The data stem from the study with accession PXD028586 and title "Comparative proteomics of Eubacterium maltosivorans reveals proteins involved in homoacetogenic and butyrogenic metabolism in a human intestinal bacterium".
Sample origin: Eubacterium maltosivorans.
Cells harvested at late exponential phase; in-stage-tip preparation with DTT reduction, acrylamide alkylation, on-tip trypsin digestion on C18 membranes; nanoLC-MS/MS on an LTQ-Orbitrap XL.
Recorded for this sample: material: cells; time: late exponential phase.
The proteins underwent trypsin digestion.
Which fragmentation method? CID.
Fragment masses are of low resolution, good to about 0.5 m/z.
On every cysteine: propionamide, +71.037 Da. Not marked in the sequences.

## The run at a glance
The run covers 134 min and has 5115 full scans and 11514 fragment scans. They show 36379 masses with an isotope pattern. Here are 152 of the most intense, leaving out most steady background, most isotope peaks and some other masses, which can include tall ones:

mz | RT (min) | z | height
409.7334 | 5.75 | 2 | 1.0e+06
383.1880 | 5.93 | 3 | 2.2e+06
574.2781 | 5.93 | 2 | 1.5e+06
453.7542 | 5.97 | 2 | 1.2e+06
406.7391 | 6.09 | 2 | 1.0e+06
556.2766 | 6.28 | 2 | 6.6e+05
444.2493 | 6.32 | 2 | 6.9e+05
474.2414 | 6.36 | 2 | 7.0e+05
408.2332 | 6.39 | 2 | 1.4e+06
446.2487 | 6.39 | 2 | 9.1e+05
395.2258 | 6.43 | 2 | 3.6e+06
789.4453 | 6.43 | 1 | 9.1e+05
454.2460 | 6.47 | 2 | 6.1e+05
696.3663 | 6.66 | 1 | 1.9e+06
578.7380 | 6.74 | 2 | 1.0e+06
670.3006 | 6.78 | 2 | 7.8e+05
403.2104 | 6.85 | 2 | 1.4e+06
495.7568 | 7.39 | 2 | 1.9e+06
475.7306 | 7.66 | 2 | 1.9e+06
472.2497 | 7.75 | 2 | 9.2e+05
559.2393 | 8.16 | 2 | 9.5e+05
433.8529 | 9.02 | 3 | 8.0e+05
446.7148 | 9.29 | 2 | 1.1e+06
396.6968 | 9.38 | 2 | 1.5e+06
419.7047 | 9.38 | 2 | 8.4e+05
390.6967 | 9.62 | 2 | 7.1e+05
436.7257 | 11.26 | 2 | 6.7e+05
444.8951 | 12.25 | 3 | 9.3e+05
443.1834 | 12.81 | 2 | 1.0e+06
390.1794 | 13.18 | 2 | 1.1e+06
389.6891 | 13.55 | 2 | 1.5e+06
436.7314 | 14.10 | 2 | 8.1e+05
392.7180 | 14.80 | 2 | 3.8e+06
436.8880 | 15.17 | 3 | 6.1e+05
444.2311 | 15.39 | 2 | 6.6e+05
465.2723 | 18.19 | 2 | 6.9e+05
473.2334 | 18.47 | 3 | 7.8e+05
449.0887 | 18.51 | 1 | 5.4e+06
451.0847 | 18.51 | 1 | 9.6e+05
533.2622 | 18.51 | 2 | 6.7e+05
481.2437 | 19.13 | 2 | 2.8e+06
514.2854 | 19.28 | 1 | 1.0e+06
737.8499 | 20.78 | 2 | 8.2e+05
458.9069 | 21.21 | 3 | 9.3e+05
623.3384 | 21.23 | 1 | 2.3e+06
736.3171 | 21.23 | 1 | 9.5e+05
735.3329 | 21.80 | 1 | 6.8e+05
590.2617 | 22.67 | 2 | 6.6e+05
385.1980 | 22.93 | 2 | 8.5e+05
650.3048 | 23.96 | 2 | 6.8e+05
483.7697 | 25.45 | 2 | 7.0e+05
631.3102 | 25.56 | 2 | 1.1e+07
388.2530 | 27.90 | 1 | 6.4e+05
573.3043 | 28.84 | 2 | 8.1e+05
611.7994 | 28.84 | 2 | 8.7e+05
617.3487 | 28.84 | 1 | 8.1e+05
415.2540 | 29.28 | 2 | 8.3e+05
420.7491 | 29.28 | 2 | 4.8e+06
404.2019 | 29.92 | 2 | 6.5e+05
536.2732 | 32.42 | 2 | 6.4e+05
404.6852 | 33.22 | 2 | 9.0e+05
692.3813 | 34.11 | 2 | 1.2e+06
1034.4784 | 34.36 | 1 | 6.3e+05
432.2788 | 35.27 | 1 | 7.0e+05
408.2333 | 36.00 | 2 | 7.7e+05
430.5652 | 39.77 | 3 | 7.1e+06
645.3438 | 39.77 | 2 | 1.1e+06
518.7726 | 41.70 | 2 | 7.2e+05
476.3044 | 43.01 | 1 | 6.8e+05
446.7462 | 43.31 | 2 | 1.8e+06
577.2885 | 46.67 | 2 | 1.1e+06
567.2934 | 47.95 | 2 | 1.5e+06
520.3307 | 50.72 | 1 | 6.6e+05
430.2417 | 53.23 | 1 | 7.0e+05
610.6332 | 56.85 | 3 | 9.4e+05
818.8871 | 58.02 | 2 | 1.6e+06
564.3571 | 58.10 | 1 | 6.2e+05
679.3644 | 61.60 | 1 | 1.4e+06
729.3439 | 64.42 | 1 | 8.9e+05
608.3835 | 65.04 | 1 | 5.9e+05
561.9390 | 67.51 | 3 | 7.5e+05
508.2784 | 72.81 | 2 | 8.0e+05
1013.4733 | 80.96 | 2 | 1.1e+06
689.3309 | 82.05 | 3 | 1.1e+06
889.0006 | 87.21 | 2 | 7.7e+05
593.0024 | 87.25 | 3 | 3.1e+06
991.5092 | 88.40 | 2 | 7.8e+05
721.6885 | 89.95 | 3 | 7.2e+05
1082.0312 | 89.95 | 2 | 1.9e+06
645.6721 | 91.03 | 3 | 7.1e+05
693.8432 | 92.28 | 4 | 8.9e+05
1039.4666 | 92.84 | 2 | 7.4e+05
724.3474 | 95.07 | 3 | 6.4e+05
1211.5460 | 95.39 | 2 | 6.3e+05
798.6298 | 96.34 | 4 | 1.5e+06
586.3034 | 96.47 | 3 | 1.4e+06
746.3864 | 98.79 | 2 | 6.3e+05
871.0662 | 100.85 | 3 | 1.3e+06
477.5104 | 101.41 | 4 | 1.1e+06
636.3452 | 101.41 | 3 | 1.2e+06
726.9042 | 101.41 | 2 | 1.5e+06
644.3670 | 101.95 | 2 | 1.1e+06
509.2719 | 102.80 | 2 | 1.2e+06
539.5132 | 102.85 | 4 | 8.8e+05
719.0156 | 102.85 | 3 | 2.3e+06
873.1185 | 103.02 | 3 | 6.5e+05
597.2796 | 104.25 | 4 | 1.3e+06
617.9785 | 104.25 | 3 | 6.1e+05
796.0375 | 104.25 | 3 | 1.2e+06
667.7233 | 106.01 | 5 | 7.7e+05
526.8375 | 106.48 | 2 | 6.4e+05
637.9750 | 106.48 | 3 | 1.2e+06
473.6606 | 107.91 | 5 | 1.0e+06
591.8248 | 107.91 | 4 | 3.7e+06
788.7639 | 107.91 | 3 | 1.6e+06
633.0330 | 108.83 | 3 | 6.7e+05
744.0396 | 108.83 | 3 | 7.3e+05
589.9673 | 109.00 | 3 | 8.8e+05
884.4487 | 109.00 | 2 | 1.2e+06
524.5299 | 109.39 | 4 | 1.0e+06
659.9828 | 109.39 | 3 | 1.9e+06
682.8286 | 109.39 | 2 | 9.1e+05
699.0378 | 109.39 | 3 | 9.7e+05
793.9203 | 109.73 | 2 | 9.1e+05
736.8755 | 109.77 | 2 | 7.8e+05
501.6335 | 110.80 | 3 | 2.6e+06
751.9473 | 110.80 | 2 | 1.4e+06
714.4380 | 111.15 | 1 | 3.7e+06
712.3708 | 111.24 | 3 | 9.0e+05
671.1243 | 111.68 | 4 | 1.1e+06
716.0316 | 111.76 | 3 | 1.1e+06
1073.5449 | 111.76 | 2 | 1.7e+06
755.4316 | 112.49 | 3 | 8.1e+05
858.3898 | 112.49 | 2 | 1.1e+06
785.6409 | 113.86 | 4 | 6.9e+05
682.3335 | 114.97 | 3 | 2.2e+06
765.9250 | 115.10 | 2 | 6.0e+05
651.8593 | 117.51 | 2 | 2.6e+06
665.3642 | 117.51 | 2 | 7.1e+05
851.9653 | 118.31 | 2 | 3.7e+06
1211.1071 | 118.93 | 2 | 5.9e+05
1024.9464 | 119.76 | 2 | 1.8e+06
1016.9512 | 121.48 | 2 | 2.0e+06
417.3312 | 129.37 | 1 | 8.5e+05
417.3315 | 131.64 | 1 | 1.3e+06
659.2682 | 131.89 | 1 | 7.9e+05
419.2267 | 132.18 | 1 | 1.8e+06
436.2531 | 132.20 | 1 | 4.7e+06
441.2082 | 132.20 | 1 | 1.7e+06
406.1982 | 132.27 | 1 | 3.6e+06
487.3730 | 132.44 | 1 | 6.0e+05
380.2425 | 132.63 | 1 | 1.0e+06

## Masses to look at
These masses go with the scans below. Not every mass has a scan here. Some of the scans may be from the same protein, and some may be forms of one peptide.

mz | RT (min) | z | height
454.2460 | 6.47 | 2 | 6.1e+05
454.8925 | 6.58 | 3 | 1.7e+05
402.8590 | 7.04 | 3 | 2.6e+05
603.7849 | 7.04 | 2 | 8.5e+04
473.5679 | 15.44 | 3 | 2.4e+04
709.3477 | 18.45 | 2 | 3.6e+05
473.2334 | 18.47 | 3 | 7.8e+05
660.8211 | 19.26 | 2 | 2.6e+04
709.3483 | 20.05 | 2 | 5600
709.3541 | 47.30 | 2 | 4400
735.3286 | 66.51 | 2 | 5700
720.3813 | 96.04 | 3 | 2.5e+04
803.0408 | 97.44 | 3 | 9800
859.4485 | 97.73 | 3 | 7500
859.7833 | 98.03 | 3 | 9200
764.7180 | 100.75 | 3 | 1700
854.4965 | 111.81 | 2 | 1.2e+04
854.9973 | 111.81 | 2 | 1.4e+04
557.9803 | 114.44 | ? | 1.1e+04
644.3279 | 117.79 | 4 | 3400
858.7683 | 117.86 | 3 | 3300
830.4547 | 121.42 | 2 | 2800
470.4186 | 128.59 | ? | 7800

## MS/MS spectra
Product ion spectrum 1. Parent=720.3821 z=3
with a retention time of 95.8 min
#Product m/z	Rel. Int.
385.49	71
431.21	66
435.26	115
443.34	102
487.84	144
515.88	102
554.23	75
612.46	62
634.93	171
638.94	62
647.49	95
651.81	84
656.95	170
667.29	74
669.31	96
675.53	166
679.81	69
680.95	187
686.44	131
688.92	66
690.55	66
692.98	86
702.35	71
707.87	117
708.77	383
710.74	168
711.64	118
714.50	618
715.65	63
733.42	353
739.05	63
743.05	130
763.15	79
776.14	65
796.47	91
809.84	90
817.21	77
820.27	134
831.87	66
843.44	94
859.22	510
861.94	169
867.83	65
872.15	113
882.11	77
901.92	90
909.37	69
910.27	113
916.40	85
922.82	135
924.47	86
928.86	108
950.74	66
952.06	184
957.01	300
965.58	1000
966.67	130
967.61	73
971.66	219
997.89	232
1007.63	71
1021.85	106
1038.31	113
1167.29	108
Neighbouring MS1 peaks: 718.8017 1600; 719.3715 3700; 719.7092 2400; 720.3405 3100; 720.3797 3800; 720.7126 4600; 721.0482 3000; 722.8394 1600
Assignment: EQGKEELLEEIQPLRGYK (prob. 90%)
What each peak is:
- 431.21: y(7) 2+
- 443.34: b(4)
- 487.84: y(8) 2+
- 554.23: b(5)-H2O
- 634.93: y(16) 3+
- 733.42: y(6)
- 796.47: b(7)-H2O
- 843.44: y(7)-H2O
- 859.22: y(14) 2+
- 909.37: b(8)-H2O

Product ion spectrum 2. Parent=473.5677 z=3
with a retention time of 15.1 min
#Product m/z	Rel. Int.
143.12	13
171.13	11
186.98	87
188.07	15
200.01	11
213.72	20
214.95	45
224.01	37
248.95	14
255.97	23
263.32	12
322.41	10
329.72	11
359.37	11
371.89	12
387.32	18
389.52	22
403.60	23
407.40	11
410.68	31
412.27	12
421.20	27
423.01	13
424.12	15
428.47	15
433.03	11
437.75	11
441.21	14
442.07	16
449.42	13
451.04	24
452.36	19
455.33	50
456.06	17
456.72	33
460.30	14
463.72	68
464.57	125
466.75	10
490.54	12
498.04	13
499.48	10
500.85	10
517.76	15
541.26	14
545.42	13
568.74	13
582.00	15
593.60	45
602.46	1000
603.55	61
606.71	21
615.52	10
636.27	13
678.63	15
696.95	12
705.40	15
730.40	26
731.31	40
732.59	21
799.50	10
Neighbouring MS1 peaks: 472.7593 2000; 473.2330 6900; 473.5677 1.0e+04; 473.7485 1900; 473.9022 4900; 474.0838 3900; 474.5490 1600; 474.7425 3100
Assignment: TINLRDQEKDGE selected as M+1 (prob. 98%)
What each peak is:
- 186.98: y(2)-H2O or a(2)
- 214.95: b(2)
- 410.68: y(7) 2+
- 421.20: b(7) 2+
- 602.46: y(10) 2+

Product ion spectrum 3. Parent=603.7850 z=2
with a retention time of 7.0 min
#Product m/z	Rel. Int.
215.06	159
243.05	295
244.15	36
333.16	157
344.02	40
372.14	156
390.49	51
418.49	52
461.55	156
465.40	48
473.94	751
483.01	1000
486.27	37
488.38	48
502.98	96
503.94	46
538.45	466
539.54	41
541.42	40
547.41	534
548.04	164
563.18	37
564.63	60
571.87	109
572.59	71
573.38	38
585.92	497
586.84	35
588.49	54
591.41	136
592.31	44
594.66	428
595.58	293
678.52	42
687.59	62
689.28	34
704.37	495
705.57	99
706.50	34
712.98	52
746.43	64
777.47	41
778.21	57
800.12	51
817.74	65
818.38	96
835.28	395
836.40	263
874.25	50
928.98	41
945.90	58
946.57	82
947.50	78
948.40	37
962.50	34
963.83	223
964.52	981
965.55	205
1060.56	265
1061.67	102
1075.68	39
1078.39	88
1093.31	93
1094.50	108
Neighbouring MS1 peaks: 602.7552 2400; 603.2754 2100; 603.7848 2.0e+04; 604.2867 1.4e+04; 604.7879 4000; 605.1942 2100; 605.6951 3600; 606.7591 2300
Assignment: IEEMNEKGEK (prob. 99%)
What each peak is:
- 215.06: a(2)
- 243.05: b(2)
- 333.16: y(3)
- 372.14: b(3)
- 461.55: y(4)
- 473.94: y(8)-H2O 2+
- 483.01: y(8) 2+
- 502.98: b(4)
- 538.45: y(9)-H2O 2+
- 547.41: y(9) 2+
- 594.66: precursor-H2O 2+
- 704.37: y(6)
- 705.57: y(6) M+1
- 746.43: b(6)
- 818.38: y(7)-NH3
- 835.28: y(7)
- 836.40: y(7) M+1
- 874.25: b(7)
- 946.57: y(8)-H2O
- 964.52: y(8)
- 965.55: y(8) M+1
- 1060.56: b(9)
- 1061.67: b(9) M+1
- 1093.31: y(9)

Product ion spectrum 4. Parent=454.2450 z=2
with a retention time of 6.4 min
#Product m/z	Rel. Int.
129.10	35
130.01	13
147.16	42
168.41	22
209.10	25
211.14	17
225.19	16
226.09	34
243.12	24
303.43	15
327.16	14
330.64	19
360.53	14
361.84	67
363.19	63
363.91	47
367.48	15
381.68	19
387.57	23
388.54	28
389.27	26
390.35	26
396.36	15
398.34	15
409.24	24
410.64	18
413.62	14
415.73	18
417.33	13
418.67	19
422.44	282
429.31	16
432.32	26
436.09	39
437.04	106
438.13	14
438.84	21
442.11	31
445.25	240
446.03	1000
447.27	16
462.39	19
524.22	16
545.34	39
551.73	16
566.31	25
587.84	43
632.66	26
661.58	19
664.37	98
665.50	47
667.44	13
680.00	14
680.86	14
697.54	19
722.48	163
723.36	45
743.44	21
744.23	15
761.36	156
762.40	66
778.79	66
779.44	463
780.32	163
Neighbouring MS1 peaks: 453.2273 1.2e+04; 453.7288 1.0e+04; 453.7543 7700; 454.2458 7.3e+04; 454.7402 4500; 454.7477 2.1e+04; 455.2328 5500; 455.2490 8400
Assignment: KGPYVSEK (prob. 99%)
What each peak is:
- 129.10: y(1)-H2O
- 147.16: y(1)
- 361.84: y(6) 2+
- 363.19: y(3)
- 390.35: y(7) 2+
- 545.34: b(5)
- 722.48: y(6)
- 723.36: y(6) M+1
- 743.44: b(7)-H2O
- 761.36: b(7)
- 779.44: y(7)
- 780.32: y(7) M+1

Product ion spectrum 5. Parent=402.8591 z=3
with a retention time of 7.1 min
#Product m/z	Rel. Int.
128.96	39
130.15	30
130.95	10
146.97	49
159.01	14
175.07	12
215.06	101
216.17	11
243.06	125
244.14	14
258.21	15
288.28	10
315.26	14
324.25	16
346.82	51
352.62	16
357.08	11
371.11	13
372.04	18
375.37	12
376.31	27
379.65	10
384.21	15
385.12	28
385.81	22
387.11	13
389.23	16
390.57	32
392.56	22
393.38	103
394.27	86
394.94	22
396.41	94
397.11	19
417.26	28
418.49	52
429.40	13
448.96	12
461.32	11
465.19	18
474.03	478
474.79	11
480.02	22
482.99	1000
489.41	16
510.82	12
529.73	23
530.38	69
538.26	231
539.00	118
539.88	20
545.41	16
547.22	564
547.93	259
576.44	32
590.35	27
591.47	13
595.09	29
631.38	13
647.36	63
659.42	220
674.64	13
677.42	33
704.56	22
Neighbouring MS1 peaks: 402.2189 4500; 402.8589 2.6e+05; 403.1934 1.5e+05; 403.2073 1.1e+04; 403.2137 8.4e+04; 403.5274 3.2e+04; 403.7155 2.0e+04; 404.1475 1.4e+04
Same neutral mass as scan 3, in a different charge state and at about the same time. The peaks in common include that scan's b(2), y(6), y(8) 2+ and y(9) 2+.
Assignment: IEEMNEKGEK (prob. 99%)
What each peak is:
- 146.97: y(1)
- 215.06: a(2)
- 243.06: b(2)
- 418.49: y(7) 2+
- 482.99: y(8) 2+
- 538.26: y(9)-H2O 2+
- 547.22: y(9) 2+
- 590.35: y(5)
- 591.47: y(5) M+1
- 704.56: y(6)

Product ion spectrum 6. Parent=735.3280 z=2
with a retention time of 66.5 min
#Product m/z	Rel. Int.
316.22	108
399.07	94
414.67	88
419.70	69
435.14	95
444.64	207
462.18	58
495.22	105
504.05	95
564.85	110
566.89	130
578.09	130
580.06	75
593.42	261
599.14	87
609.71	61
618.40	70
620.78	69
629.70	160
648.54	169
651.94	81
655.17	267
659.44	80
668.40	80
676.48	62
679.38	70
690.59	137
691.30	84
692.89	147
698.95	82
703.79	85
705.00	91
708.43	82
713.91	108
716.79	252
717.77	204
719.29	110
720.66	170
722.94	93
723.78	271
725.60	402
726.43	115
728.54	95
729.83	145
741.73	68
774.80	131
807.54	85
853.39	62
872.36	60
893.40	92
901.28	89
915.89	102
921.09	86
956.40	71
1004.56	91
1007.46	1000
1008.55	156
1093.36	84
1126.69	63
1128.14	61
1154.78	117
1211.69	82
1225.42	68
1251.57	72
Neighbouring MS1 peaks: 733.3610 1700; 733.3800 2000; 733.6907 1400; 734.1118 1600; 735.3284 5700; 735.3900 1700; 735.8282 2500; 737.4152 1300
Assignment: EGEFPGYESGLER (prob. 90%)
What each peak is:
- 316.22: b(3)
- 578.09: y(10) 2+
- 690.59: y(6)
- 853.39: y(7)
- 1007.46: y(9)
- 1008.55: y(9) M+1
- 1154.78: y(10)

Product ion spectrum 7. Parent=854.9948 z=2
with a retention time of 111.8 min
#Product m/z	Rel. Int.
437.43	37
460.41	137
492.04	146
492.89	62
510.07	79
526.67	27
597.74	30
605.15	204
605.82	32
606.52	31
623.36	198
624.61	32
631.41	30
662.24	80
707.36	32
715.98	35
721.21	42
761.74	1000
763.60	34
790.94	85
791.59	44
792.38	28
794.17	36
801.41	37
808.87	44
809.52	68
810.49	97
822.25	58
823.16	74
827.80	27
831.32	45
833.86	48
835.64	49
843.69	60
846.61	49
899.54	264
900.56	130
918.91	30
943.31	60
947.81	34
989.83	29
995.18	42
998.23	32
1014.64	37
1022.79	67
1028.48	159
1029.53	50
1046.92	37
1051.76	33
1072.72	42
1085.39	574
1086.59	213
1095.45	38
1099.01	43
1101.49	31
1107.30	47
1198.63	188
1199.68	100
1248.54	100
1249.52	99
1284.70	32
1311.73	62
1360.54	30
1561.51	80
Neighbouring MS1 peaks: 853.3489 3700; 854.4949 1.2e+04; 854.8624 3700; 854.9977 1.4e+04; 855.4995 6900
Assignment: SVPIILGEPQDVSLLK selected as M+1 (prob. 90%)
What each peak is:
- 460.41: y(4)
- 492.04: b(5)-H2O
- 492.89: b(5)-H2O M+1
- 605.15: b(6)-H2O
- 623.36: b(6)
- 662.24: b(7)-H2O
- 761.74: y(14) 2+
- 809.52: b(8)
- 899.54: y(8)
- 900.56: y(8) M+1
- 1028.48: y(9)
- 1029.53: y(9) M+1
- 1085.39: y(10)
- 1086.59: y(10) M+1
- 1198.63: y(11)
- 1199.68: y(11) M+1
- 1248.54: b(12)
- 1249.52: b(12) M+1
- 1311.73: y(12)

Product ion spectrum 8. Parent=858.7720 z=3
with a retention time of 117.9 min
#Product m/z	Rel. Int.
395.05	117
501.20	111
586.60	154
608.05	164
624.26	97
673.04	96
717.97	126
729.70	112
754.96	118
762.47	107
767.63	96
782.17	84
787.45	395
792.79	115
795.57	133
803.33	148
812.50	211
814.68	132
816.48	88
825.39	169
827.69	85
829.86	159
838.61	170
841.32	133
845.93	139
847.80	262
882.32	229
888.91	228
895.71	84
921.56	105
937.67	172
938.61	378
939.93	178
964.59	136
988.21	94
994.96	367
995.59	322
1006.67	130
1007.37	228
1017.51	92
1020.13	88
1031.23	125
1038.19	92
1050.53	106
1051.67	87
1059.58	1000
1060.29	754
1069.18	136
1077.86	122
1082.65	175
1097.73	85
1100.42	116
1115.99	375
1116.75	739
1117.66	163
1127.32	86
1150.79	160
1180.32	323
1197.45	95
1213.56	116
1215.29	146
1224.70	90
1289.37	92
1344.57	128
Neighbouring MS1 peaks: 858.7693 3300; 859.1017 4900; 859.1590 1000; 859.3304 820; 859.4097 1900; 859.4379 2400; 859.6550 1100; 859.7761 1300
Assignment: TNKIEIISAFLEDYGYDTPEKK (prob. 99%)
What each peak is:
- 586.60: b(5)
- 673.04: y(11) 2+
- 787.45: y(20) 3+
- 795.57: b(7)-NH3
- 803.33: y(13) 2+
- 812.50: b(7)
- 825.39: y(21) 3+
- 838.61: y(14) 2+
- 882.32: y(15) 2+
- 937.67: y(8)
- 938.61: y(16) 2+
- 994.96: y(17) 2+
- 1059.58: y(18) 2+
- 1082.65: y(9)-H2O
- 1115.99: y(19) 2+
- 1150.79: b(20) 2+
- 1180.32: y(20) 2+
- 1344.57: y(11)

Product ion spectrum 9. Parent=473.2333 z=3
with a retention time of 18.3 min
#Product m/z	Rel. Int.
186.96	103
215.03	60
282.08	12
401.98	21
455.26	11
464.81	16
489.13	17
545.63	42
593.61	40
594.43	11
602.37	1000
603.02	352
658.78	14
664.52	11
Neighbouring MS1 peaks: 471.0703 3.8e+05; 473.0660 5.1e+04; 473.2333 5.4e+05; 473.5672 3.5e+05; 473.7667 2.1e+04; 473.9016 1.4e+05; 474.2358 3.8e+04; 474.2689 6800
Assignment: TINLRDQEKDGE (prob. 90%)
What each peak is:
- 186.96: y(2)-H2O or a(2)
- 215.03: b(2)
- 545.63: y(9) 2+
- 602.37: y(10) 2+

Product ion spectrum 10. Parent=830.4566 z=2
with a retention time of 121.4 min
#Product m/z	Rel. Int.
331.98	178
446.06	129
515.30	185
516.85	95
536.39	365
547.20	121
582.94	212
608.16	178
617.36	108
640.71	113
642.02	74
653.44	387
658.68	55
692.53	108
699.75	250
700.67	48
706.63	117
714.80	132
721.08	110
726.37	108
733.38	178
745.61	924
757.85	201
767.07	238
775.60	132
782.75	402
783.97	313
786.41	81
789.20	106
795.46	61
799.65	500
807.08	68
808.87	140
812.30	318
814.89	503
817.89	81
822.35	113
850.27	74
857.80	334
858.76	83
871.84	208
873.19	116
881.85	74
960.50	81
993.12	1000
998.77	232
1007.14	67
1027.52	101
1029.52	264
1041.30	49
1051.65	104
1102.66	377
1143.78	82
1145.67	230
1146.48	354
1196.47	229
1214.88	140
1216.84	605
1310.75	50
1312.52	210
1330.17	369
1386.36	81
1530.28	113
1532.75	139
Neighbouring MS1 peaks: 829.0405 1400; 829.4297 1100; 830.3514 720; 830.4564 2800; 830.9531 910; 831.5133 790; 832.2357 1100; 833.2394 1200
Assignment: NFALADEIRDALLAK (prob. 98%)
What each peak is:
- 515.30: y(5) or y(9) 2+
- 608.16: y(11) 2+
- 786.41: y(7)
- 881.85: y(8)-H2O
- 1143.78: y(10)
- 1145.67: b(10)
- 1214.88: y(11)
- 1216.84: b(11)
- 1310.75: y(12)-NH3

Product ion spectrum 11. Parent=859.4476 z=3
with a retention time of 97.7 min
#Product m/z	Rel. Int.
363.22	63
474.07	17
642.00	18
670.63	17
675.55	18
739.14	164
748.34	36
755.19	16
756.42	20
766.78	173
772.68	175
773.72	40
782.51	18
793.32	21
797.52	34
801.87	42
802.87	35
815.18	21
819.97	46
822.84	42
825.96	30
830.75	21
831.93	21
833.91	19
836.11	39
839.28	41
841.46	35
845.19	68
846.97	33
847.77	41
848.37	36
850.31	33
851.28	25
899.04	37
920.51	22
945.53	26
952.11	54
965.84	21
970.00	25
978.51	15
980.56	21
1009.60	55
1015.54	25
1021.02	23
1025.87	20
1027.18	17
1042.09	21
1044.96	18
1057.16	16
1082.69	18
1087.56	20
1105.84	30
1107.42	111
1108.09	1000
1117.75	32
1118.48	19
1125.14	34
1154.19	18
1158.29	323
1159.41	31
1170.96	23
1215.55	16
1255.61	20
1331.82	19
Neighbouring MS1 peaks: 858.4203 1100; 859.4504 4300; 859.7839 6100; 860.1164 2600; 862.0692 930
Assignment: NFTPVDEINEVQEAPRPVSPLPK (prob. 90%)
What each peak is:
- 363.22: b(3)
- 739.14: y(20) 3+
- 766.78: y(21)-H2O 3+ or y(21)-NH3 3+
- 772.68: y(21) 3+
- 920.51: b(16) 2+
- 952.11: y(17) 2+
- 1108.09: y(20) 2+
- 1158.29: y(21) 2+

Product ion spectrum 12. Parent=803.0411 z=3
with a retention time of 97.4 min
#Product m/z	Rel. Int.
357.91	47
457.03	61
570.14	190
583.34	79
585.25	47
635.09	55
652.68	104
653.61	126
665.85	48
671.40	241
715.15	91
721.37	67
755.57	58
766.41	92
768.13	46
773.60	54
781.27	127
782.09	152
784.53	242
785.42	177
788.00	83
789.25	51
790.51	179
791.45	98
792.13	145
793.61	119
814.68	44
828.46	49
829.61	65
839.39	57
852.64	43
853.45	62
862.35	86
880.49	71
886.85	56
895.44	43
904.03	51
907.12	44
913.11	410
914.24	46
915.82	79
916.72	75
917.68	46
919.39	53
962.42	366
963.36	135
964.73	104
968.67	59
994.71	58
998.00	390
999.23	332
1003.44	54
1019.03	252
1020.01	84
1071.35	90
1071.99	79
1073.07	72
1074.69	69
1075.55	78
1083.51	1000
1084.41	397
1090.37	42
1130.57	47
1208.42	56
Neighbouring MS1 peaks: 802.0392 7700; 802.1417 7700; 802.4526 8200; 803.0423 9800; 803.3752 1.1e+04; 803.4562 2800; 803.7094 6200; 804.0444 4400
Assignment: LQEIVTDETGYSPELEGMMHK (prob. 90%)
What each peak is:
- 583.34: b(5)
- 585.25: y(5)-H2O
- 715.15: y(6)-NH3
- 782.09: b(14) 2+
- 828.46: y(7)-NH3
- 862.35: y(15) 2+
- 913.11: y(16) 2+
- 962.42: y(17) 2+
- 1019.03: y(18) 2+
- 1071.35: y(9)
- 1083.51: y(19) 2+

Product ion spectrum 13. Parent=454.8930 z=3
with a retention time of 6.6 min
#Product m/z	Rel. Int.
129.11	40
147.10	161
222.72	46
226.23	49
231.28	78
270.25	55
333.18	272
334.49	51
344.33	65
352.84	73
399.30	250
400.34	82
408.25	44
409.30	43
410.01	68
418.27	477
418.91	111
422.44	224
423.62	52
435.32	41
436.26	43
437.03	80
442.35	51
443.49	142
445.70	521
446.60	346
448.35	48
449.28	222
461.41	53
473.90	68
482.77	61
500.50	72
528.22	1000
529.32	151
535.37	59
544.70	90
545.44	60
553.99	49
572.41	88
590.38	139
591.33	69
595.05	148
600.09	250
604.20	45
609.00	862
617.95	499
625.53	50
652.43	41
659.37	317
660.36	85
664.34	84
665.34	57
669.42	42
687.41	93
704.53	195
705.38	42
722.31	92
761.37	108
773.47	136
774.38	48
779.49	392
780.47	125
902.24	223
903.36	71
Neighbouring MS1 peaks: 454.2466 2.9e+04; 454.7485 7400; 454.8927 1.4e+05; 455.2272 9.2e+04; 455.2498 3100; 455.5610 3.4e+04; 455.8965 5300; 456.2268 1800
Compared with scan 5, this peptide measures about 156.10 Da heavier. Recurring here: scan 5's y(1), y(5), y(6), y(7) 2+ and y(8) 2+. Shifted by that mass: that scan's b(2) to 399.30 (b(3) here).
Assignment: RIEEMNEKGEK (prob. 99%)
What each peak is:
- 147.10: y(1)
- 231.28: y(4) 2+
- 270.25: b(2)
- 333.18: y(3)
- 352.84: y(6) 2+
- 399.30: b(3)
- 400.34: b(3) M+1
- 418.27: y(7) 2+
- 449.28: precursor-H2O 3+
- 461.41: y(4)
- 482.77: y(8) 2+
- 528.22: b(4)
- 529.32: b(4) M+1
- 544.70: b(9) 2+
- 590.38: y(5)
- 591.33: y(5) M+1
- 595.05: y(10)-H2O 2+
- 600.09: b(10)-H2O 2+
- 609.00: b(10) 2+
- 659.37: b(5)
- 660.36: b(5) M+1
- 687.41: y(6)-NH3
- 704.53: y(6)
- 705.38: y(6) M+1
- 773.47: b(6)
- 774.38: b(6) M+1

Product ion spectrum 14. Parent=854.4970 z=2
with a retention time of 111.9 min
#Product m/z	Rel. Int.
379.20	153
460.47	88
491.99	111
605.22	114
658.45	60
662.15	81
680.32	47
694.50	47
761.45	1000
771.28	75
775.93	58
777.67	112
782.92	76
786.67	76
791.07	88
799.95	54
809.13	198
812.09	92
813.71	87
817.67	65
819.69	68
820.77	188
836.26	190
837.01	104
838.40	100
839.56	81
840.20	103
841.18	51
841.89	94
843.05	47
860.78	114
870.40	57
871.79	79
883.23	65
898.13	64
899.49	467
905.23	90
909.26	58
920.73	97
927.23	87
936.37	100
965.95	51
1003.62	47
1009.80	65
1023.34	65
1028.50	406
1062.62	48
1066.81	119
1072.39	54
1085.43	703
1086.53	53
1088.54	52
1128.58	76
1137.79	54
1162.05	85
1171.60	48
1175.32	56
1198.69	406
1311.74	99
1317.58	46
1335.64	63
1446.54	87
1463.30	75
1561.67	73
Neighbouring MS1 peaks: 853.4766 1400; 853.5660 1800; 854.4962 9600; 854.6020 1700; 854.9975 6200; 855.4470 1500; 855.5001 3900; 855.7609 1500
Assignment: SVPIILGEPQDVSLLK (prob. 99%)
What each peak is:
- 379.20: b(4)-H2O
- 460.47: y(4)
- 605.22: b(6)-H2O
- 680.32: b(7)
- 761.45: y(14) 2+
- 899.49: y(8)
- 1028.50: y(9)
- 1085.43: y(10)
- 1086.53: y(10) M+1
- 1198.69: y(11)
- 1311.74: y(12)
- 1317.58: b(13)-H2O
- 1335.64: b(13)
- 1561.67: b(15)

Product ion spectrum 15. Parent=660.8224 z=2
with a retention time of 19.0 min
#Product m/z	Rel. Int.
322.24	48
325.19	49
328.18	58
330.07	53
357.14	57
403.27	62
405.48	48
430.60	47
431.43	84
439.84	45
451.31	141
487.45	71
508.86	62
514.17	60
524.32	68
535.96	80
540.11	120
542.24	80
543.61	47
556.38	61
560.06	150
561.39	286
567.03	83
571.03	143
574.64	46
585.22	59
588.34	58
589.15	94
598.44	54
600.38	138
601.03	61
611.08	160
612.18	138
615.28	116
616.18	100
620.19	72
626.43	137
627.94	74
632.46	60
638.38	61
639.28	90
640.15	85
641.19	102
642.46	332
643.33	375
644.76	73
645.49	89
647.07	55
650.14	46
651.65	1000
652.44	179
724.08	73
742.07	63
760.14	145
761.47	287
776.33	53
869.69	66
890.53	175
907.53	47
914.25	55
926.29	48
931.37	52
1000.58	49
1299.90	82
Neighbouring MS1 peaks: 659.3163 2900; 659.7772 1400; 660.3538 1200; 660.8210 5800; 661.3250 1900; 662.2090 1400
Assignment: TSELEVTGNTNR (prob. 90%)
What each peak is:
- 403.27: a(4)
- 431.43: b(4)
- 487.45: y(4)-NH3
- 542.24: b(5)-H2O
- 560.06: b(5)
- 561.39: y(5)
- 567.03: y(10) 2+
- 641.19: b(6)-H2O
- 645.49: y(6)-NH3
- 651.65: precursor-H2O 2+
- 761.47: y(7)
- 890.53: y(8)
- 931.37: b(9)

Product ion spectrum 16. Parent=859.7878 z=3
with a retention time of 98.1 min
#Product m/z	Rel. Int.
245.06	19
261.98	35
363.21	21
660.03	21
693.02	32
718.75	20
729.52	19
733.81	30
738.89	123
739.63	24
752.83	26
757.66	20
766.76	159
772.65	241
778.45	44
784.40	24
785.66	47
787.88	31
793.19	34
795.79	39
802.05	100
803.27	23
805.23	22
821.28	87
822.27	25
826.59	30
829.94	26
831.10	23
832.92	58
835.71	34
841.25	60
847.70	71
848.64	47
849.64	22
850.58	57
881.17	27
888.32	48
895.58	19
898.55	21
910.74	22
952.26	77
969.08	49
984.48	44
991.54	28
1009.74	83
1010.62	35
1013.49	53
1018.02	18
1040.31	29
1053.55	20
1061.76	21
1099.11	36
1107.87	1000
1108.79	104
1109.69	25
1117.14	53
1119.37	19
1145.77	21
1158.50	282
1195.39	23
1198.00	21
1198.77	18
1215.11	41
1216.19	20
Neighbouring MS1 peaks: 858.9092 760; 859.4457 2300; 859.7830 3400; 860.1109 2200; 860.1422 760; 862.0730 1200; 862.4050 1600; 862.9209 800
Assignment: NFTPVDEINEVQEAPRPVSPLPK selected as M+1 (prob. 75%); NFTPVDEIN[Deamidated]EVQEAPRPVSPLPK (prob. 10%)
Either deamidation, or the instrument picked a heavier isotope.
What each peak is (top candidate):
- 261.98: b(2)
- 363.21: b(3)
- 660.03: y(12) 2+
- 738.89: y(20) 3+
- 766.76: y(21)-H2O 3+ or y(21)-NH3 3+
- 772.65: y(21) 3+
- 952.26: y(17) 2+
- 969.08: b(17) 2+
- 1009.74: y(18) 2+ or b(18)-H2O 2+
- 1013.49: b(9)-NH3
- 1061.76: y(10)
- 1107.87: y(20) 2+

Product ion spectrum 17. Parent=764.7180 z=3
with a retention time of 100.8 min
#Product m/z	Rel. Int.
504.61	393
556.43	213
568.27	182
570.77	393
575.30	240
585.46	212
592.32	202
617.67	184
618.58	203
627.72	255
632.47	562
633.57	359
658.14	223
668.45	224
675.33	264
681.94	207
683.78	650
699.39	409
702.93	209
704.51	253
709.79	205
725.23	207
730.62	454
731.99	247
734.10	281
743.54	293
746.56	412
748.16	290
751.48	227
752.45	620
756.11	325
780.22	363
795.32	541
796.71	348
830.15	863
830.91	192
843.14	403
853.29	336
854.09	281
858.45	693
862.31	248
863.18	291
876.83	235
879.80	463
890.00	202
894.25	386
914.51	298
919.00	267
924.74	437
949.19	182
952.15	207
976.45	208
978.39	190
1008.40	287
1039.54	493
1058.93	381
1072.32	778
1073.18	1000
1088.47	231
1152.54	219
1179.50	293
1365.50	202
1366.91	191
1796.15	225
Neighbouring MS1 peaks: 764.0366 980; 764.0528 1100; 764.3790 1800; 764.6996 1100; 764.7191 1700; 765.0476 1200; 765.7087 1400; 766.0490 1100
Assignment: SKGNVVNPNDIIDEYGADTLR selected as M+2 (prob. 98%)
What each peak is:
- 504.61: y(4) or b(10)-H2O 2+
- 575.30: y(5)
- 585.46: b(6)
- 617.67: b(12)-H2O 2+
- 632.47: y(6)
- 681.94: y(12)-H2O 2+
- 683.78: b(13) 2+
- 699.39: b(7)
- 748.16: y(13) 2+
- 795.32: y(7)
- 796.71: y(14) 2+
- 830.15: b(15) 2+
- 853.29: y(15) 2+
- 858.45: b(16) 2+
- 894.25: b(17) 2+
- 924.74: y(8)
- 1039.54: y(9)
- 1058.93: b(20) 2+
- 1152.54: y(10)
- 1366.91: b(13)

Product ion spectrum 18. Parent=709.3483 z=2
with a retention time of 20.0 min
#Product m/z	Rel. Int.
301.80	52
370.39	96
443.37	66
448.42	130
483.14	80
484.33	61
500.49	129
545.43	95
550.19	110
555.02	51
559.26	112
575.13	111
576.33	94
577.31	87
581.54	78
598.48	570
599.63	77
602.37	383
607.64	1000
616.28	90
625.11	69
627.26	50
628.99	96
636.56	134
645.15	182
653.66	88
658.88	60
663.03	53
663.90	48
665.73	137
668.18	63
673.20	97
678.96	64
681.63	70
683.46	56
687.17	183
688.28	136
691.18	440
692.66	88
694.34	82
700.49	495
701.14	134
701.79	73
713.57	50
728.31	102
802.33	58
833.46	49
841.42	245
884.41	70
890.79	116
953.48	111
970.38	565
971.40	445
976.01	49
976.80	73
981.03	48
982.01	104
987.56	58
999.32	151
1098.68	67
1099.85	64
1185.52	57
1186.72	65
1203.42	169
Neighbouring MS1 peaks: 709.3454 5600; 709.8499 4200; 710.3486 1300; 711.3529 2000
Assignment: TINLRDQEKDGE (prob. 99%)
What each peak is:
- 448.42: y(4)
- 545.43: y(9) 2+
- 559.26: y(5)-H2O
- 598.48: b(5)
- 599.63: b(5) M+1
- 602.37: y(10) 2+
- 607.64: b(10) 2+
- 658.88: y(11) 2+
- 687.17: y(6)-H2O
- 700.49: precursor-H2O 2+
- 701.14: precursor-NH3 2+
- 802.33: y(7)-H2O
- 841.42: b(7)
- 953.48: b(8)-NH3
- 970.38: b(8)
- 971.40: b(8) M+1
- 1098.68: b(9)
- 1203.42: y(10)

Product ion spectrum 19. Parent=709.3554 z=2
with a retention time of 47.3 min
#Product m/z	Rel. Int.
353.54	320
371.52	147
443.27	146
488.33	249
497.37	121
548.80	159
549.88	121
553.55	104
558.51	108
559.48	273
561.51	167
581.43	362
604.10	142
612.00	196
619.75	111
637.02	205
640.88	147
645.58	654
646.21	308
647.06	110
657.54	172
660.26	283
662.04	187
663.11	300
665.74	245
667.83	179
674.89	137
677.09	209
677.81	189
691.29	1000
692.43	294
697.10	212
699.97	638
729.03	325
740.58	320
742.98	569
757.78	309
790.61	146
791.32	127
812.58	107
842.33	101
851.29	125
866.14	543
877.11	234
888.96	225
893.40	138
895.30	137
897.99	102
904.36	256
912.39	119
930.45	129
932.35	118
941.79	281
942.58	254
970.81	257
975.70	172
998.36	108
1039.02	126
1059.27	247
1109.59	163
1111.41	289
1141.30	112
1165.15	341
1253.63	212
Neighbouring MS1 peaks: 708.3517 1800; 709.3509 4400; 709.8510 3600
Assignment: IAEEADETAEVLK (prob. 99%)
What each peak is:
- 443.27: b(4)
- 488.33: y(4) or y(9) 2+
- 559.48: y(5)
- 660.26: y(6)
- 699.97: precursor-H2O 2+
- 904.36: y(8)
- 912.39: b(9)-H2O
- 930.45: b(9)
- 1059.27: b(10)

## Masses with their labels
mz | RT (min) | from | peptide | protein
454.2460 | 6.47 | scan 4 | KGPYVSEK | rpsS
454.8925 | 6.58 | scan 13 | RIEEMNEKGEK | rpsS
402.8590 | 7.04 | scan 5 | IEEMNEKGEK | rpsS
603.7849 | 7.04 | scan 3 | IEEMNEKGEK | rpsS
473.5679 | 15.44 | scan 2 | TINLRDQEKDGE selected as M+1 | 5,10-methylenetetrahydrofolate reductase (A0A4P9C970)
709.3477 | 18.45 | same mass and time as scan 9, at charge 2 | TINLRDQEKDGE | 5,10-methylenetetrahydrofolate reductase (A0A4P9C970)
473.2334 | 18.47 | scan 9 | TINLRDQEKDGE | 5,10-methylenetetrahydrofolate reductase (A0A4P9C970)
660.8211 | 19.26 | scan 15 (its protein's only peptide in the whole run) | TSELEVTGNTNR | gyrB (rests on one peptide)
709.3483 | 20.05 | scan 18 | TINLRDQEKDGE | 5,10-methylenetetrahydrofolate reductase (A0A4P9C970)
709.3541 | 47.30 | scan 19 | IAEEADETAEVLK | UDP-glucose 6-dehydrogenase (A0A4V1GM26)
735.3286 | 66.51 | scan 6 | EGEFPGYESGLER | UDP-glucose 6-dehydrogenase (A0A4V1GM26)
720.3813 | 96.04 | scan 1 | EQGKEELLEEIQPLRGYK | 5,10-methylenetetrahydrofolate reductase (A0A4P9C970)
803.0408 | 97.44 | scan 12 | LQEIVTDETGYSPELEGMMHK | leuS
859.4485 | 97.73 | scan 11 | NFTPVDEINEVQEAPRPVSPLPK | mutL
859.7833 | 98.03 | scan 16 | NFTPVDEINEVQEAPRPVSPLPK selected as M+1 (uncertain) | mutL
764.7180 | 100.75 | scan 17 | SKGNVVNPNDIIDEYGADTLR selected as M+2 | leuS
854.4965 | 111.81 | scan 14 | SVPIILGEPQDVSLLK | mutL
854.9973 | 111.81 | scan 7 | SVPIILGEPQDVSLLK selected as M+1 | mutL
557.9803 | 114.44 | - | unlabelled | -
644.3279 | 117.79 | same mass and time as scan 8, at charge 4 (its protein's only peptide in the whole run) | TNKIEIISAFLEDYGYDTPEKK | HAD family hydrolase (A0A4P9CD64) (rests on one peptide)
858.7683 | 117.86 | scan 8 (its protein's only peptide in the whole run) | TNKIEIISAFLEDYGYDTPEKK | HAD family hydrolase (A0A4P9CD64) (rests on one peptide)
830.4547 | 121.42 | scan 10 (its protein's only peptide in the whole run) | NFALADEIRDALLAK | cysS (rests on one peptide)
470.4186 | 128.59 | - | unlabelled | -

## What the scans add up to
- Scans 1, 2, 9 and 18: 2 peptides of 5,10-methylenetetrahydrofolate reductase (CPZ25_011930, A0A4P9C970). These scans cover residues 186-203 and 210-221 of its 221 residues.
- Scans 3, 4, 5 and 13: 3 peptides of Small ribosomal subunit protein uS19 (rpsS, A0A4P9CAB9). These scans cover residues 7-14 and 18-28 of its 92 residues.
- Scans 6 and 19: 2 peptides of UDP-glucose 6-dehydrogenase (CPZ25_010915, A0A4V1GM26). These scans cover residues 46-58 and 282-294 of its 445 residues.
- Scans 7, 11, 14 and 16: 2 peptides of DNA mismatch repair protein MutL (mutL, A0A4P9C848). These scans cover residues 366-388 and 554-569 of its 649 residues.
- Scans 12 and 17: 2 peptides of Leucine--tRNA ligase (leuS, A0A4P9C6Z3). These scans cover residues 585-605 and 638-658 of its 803 residues.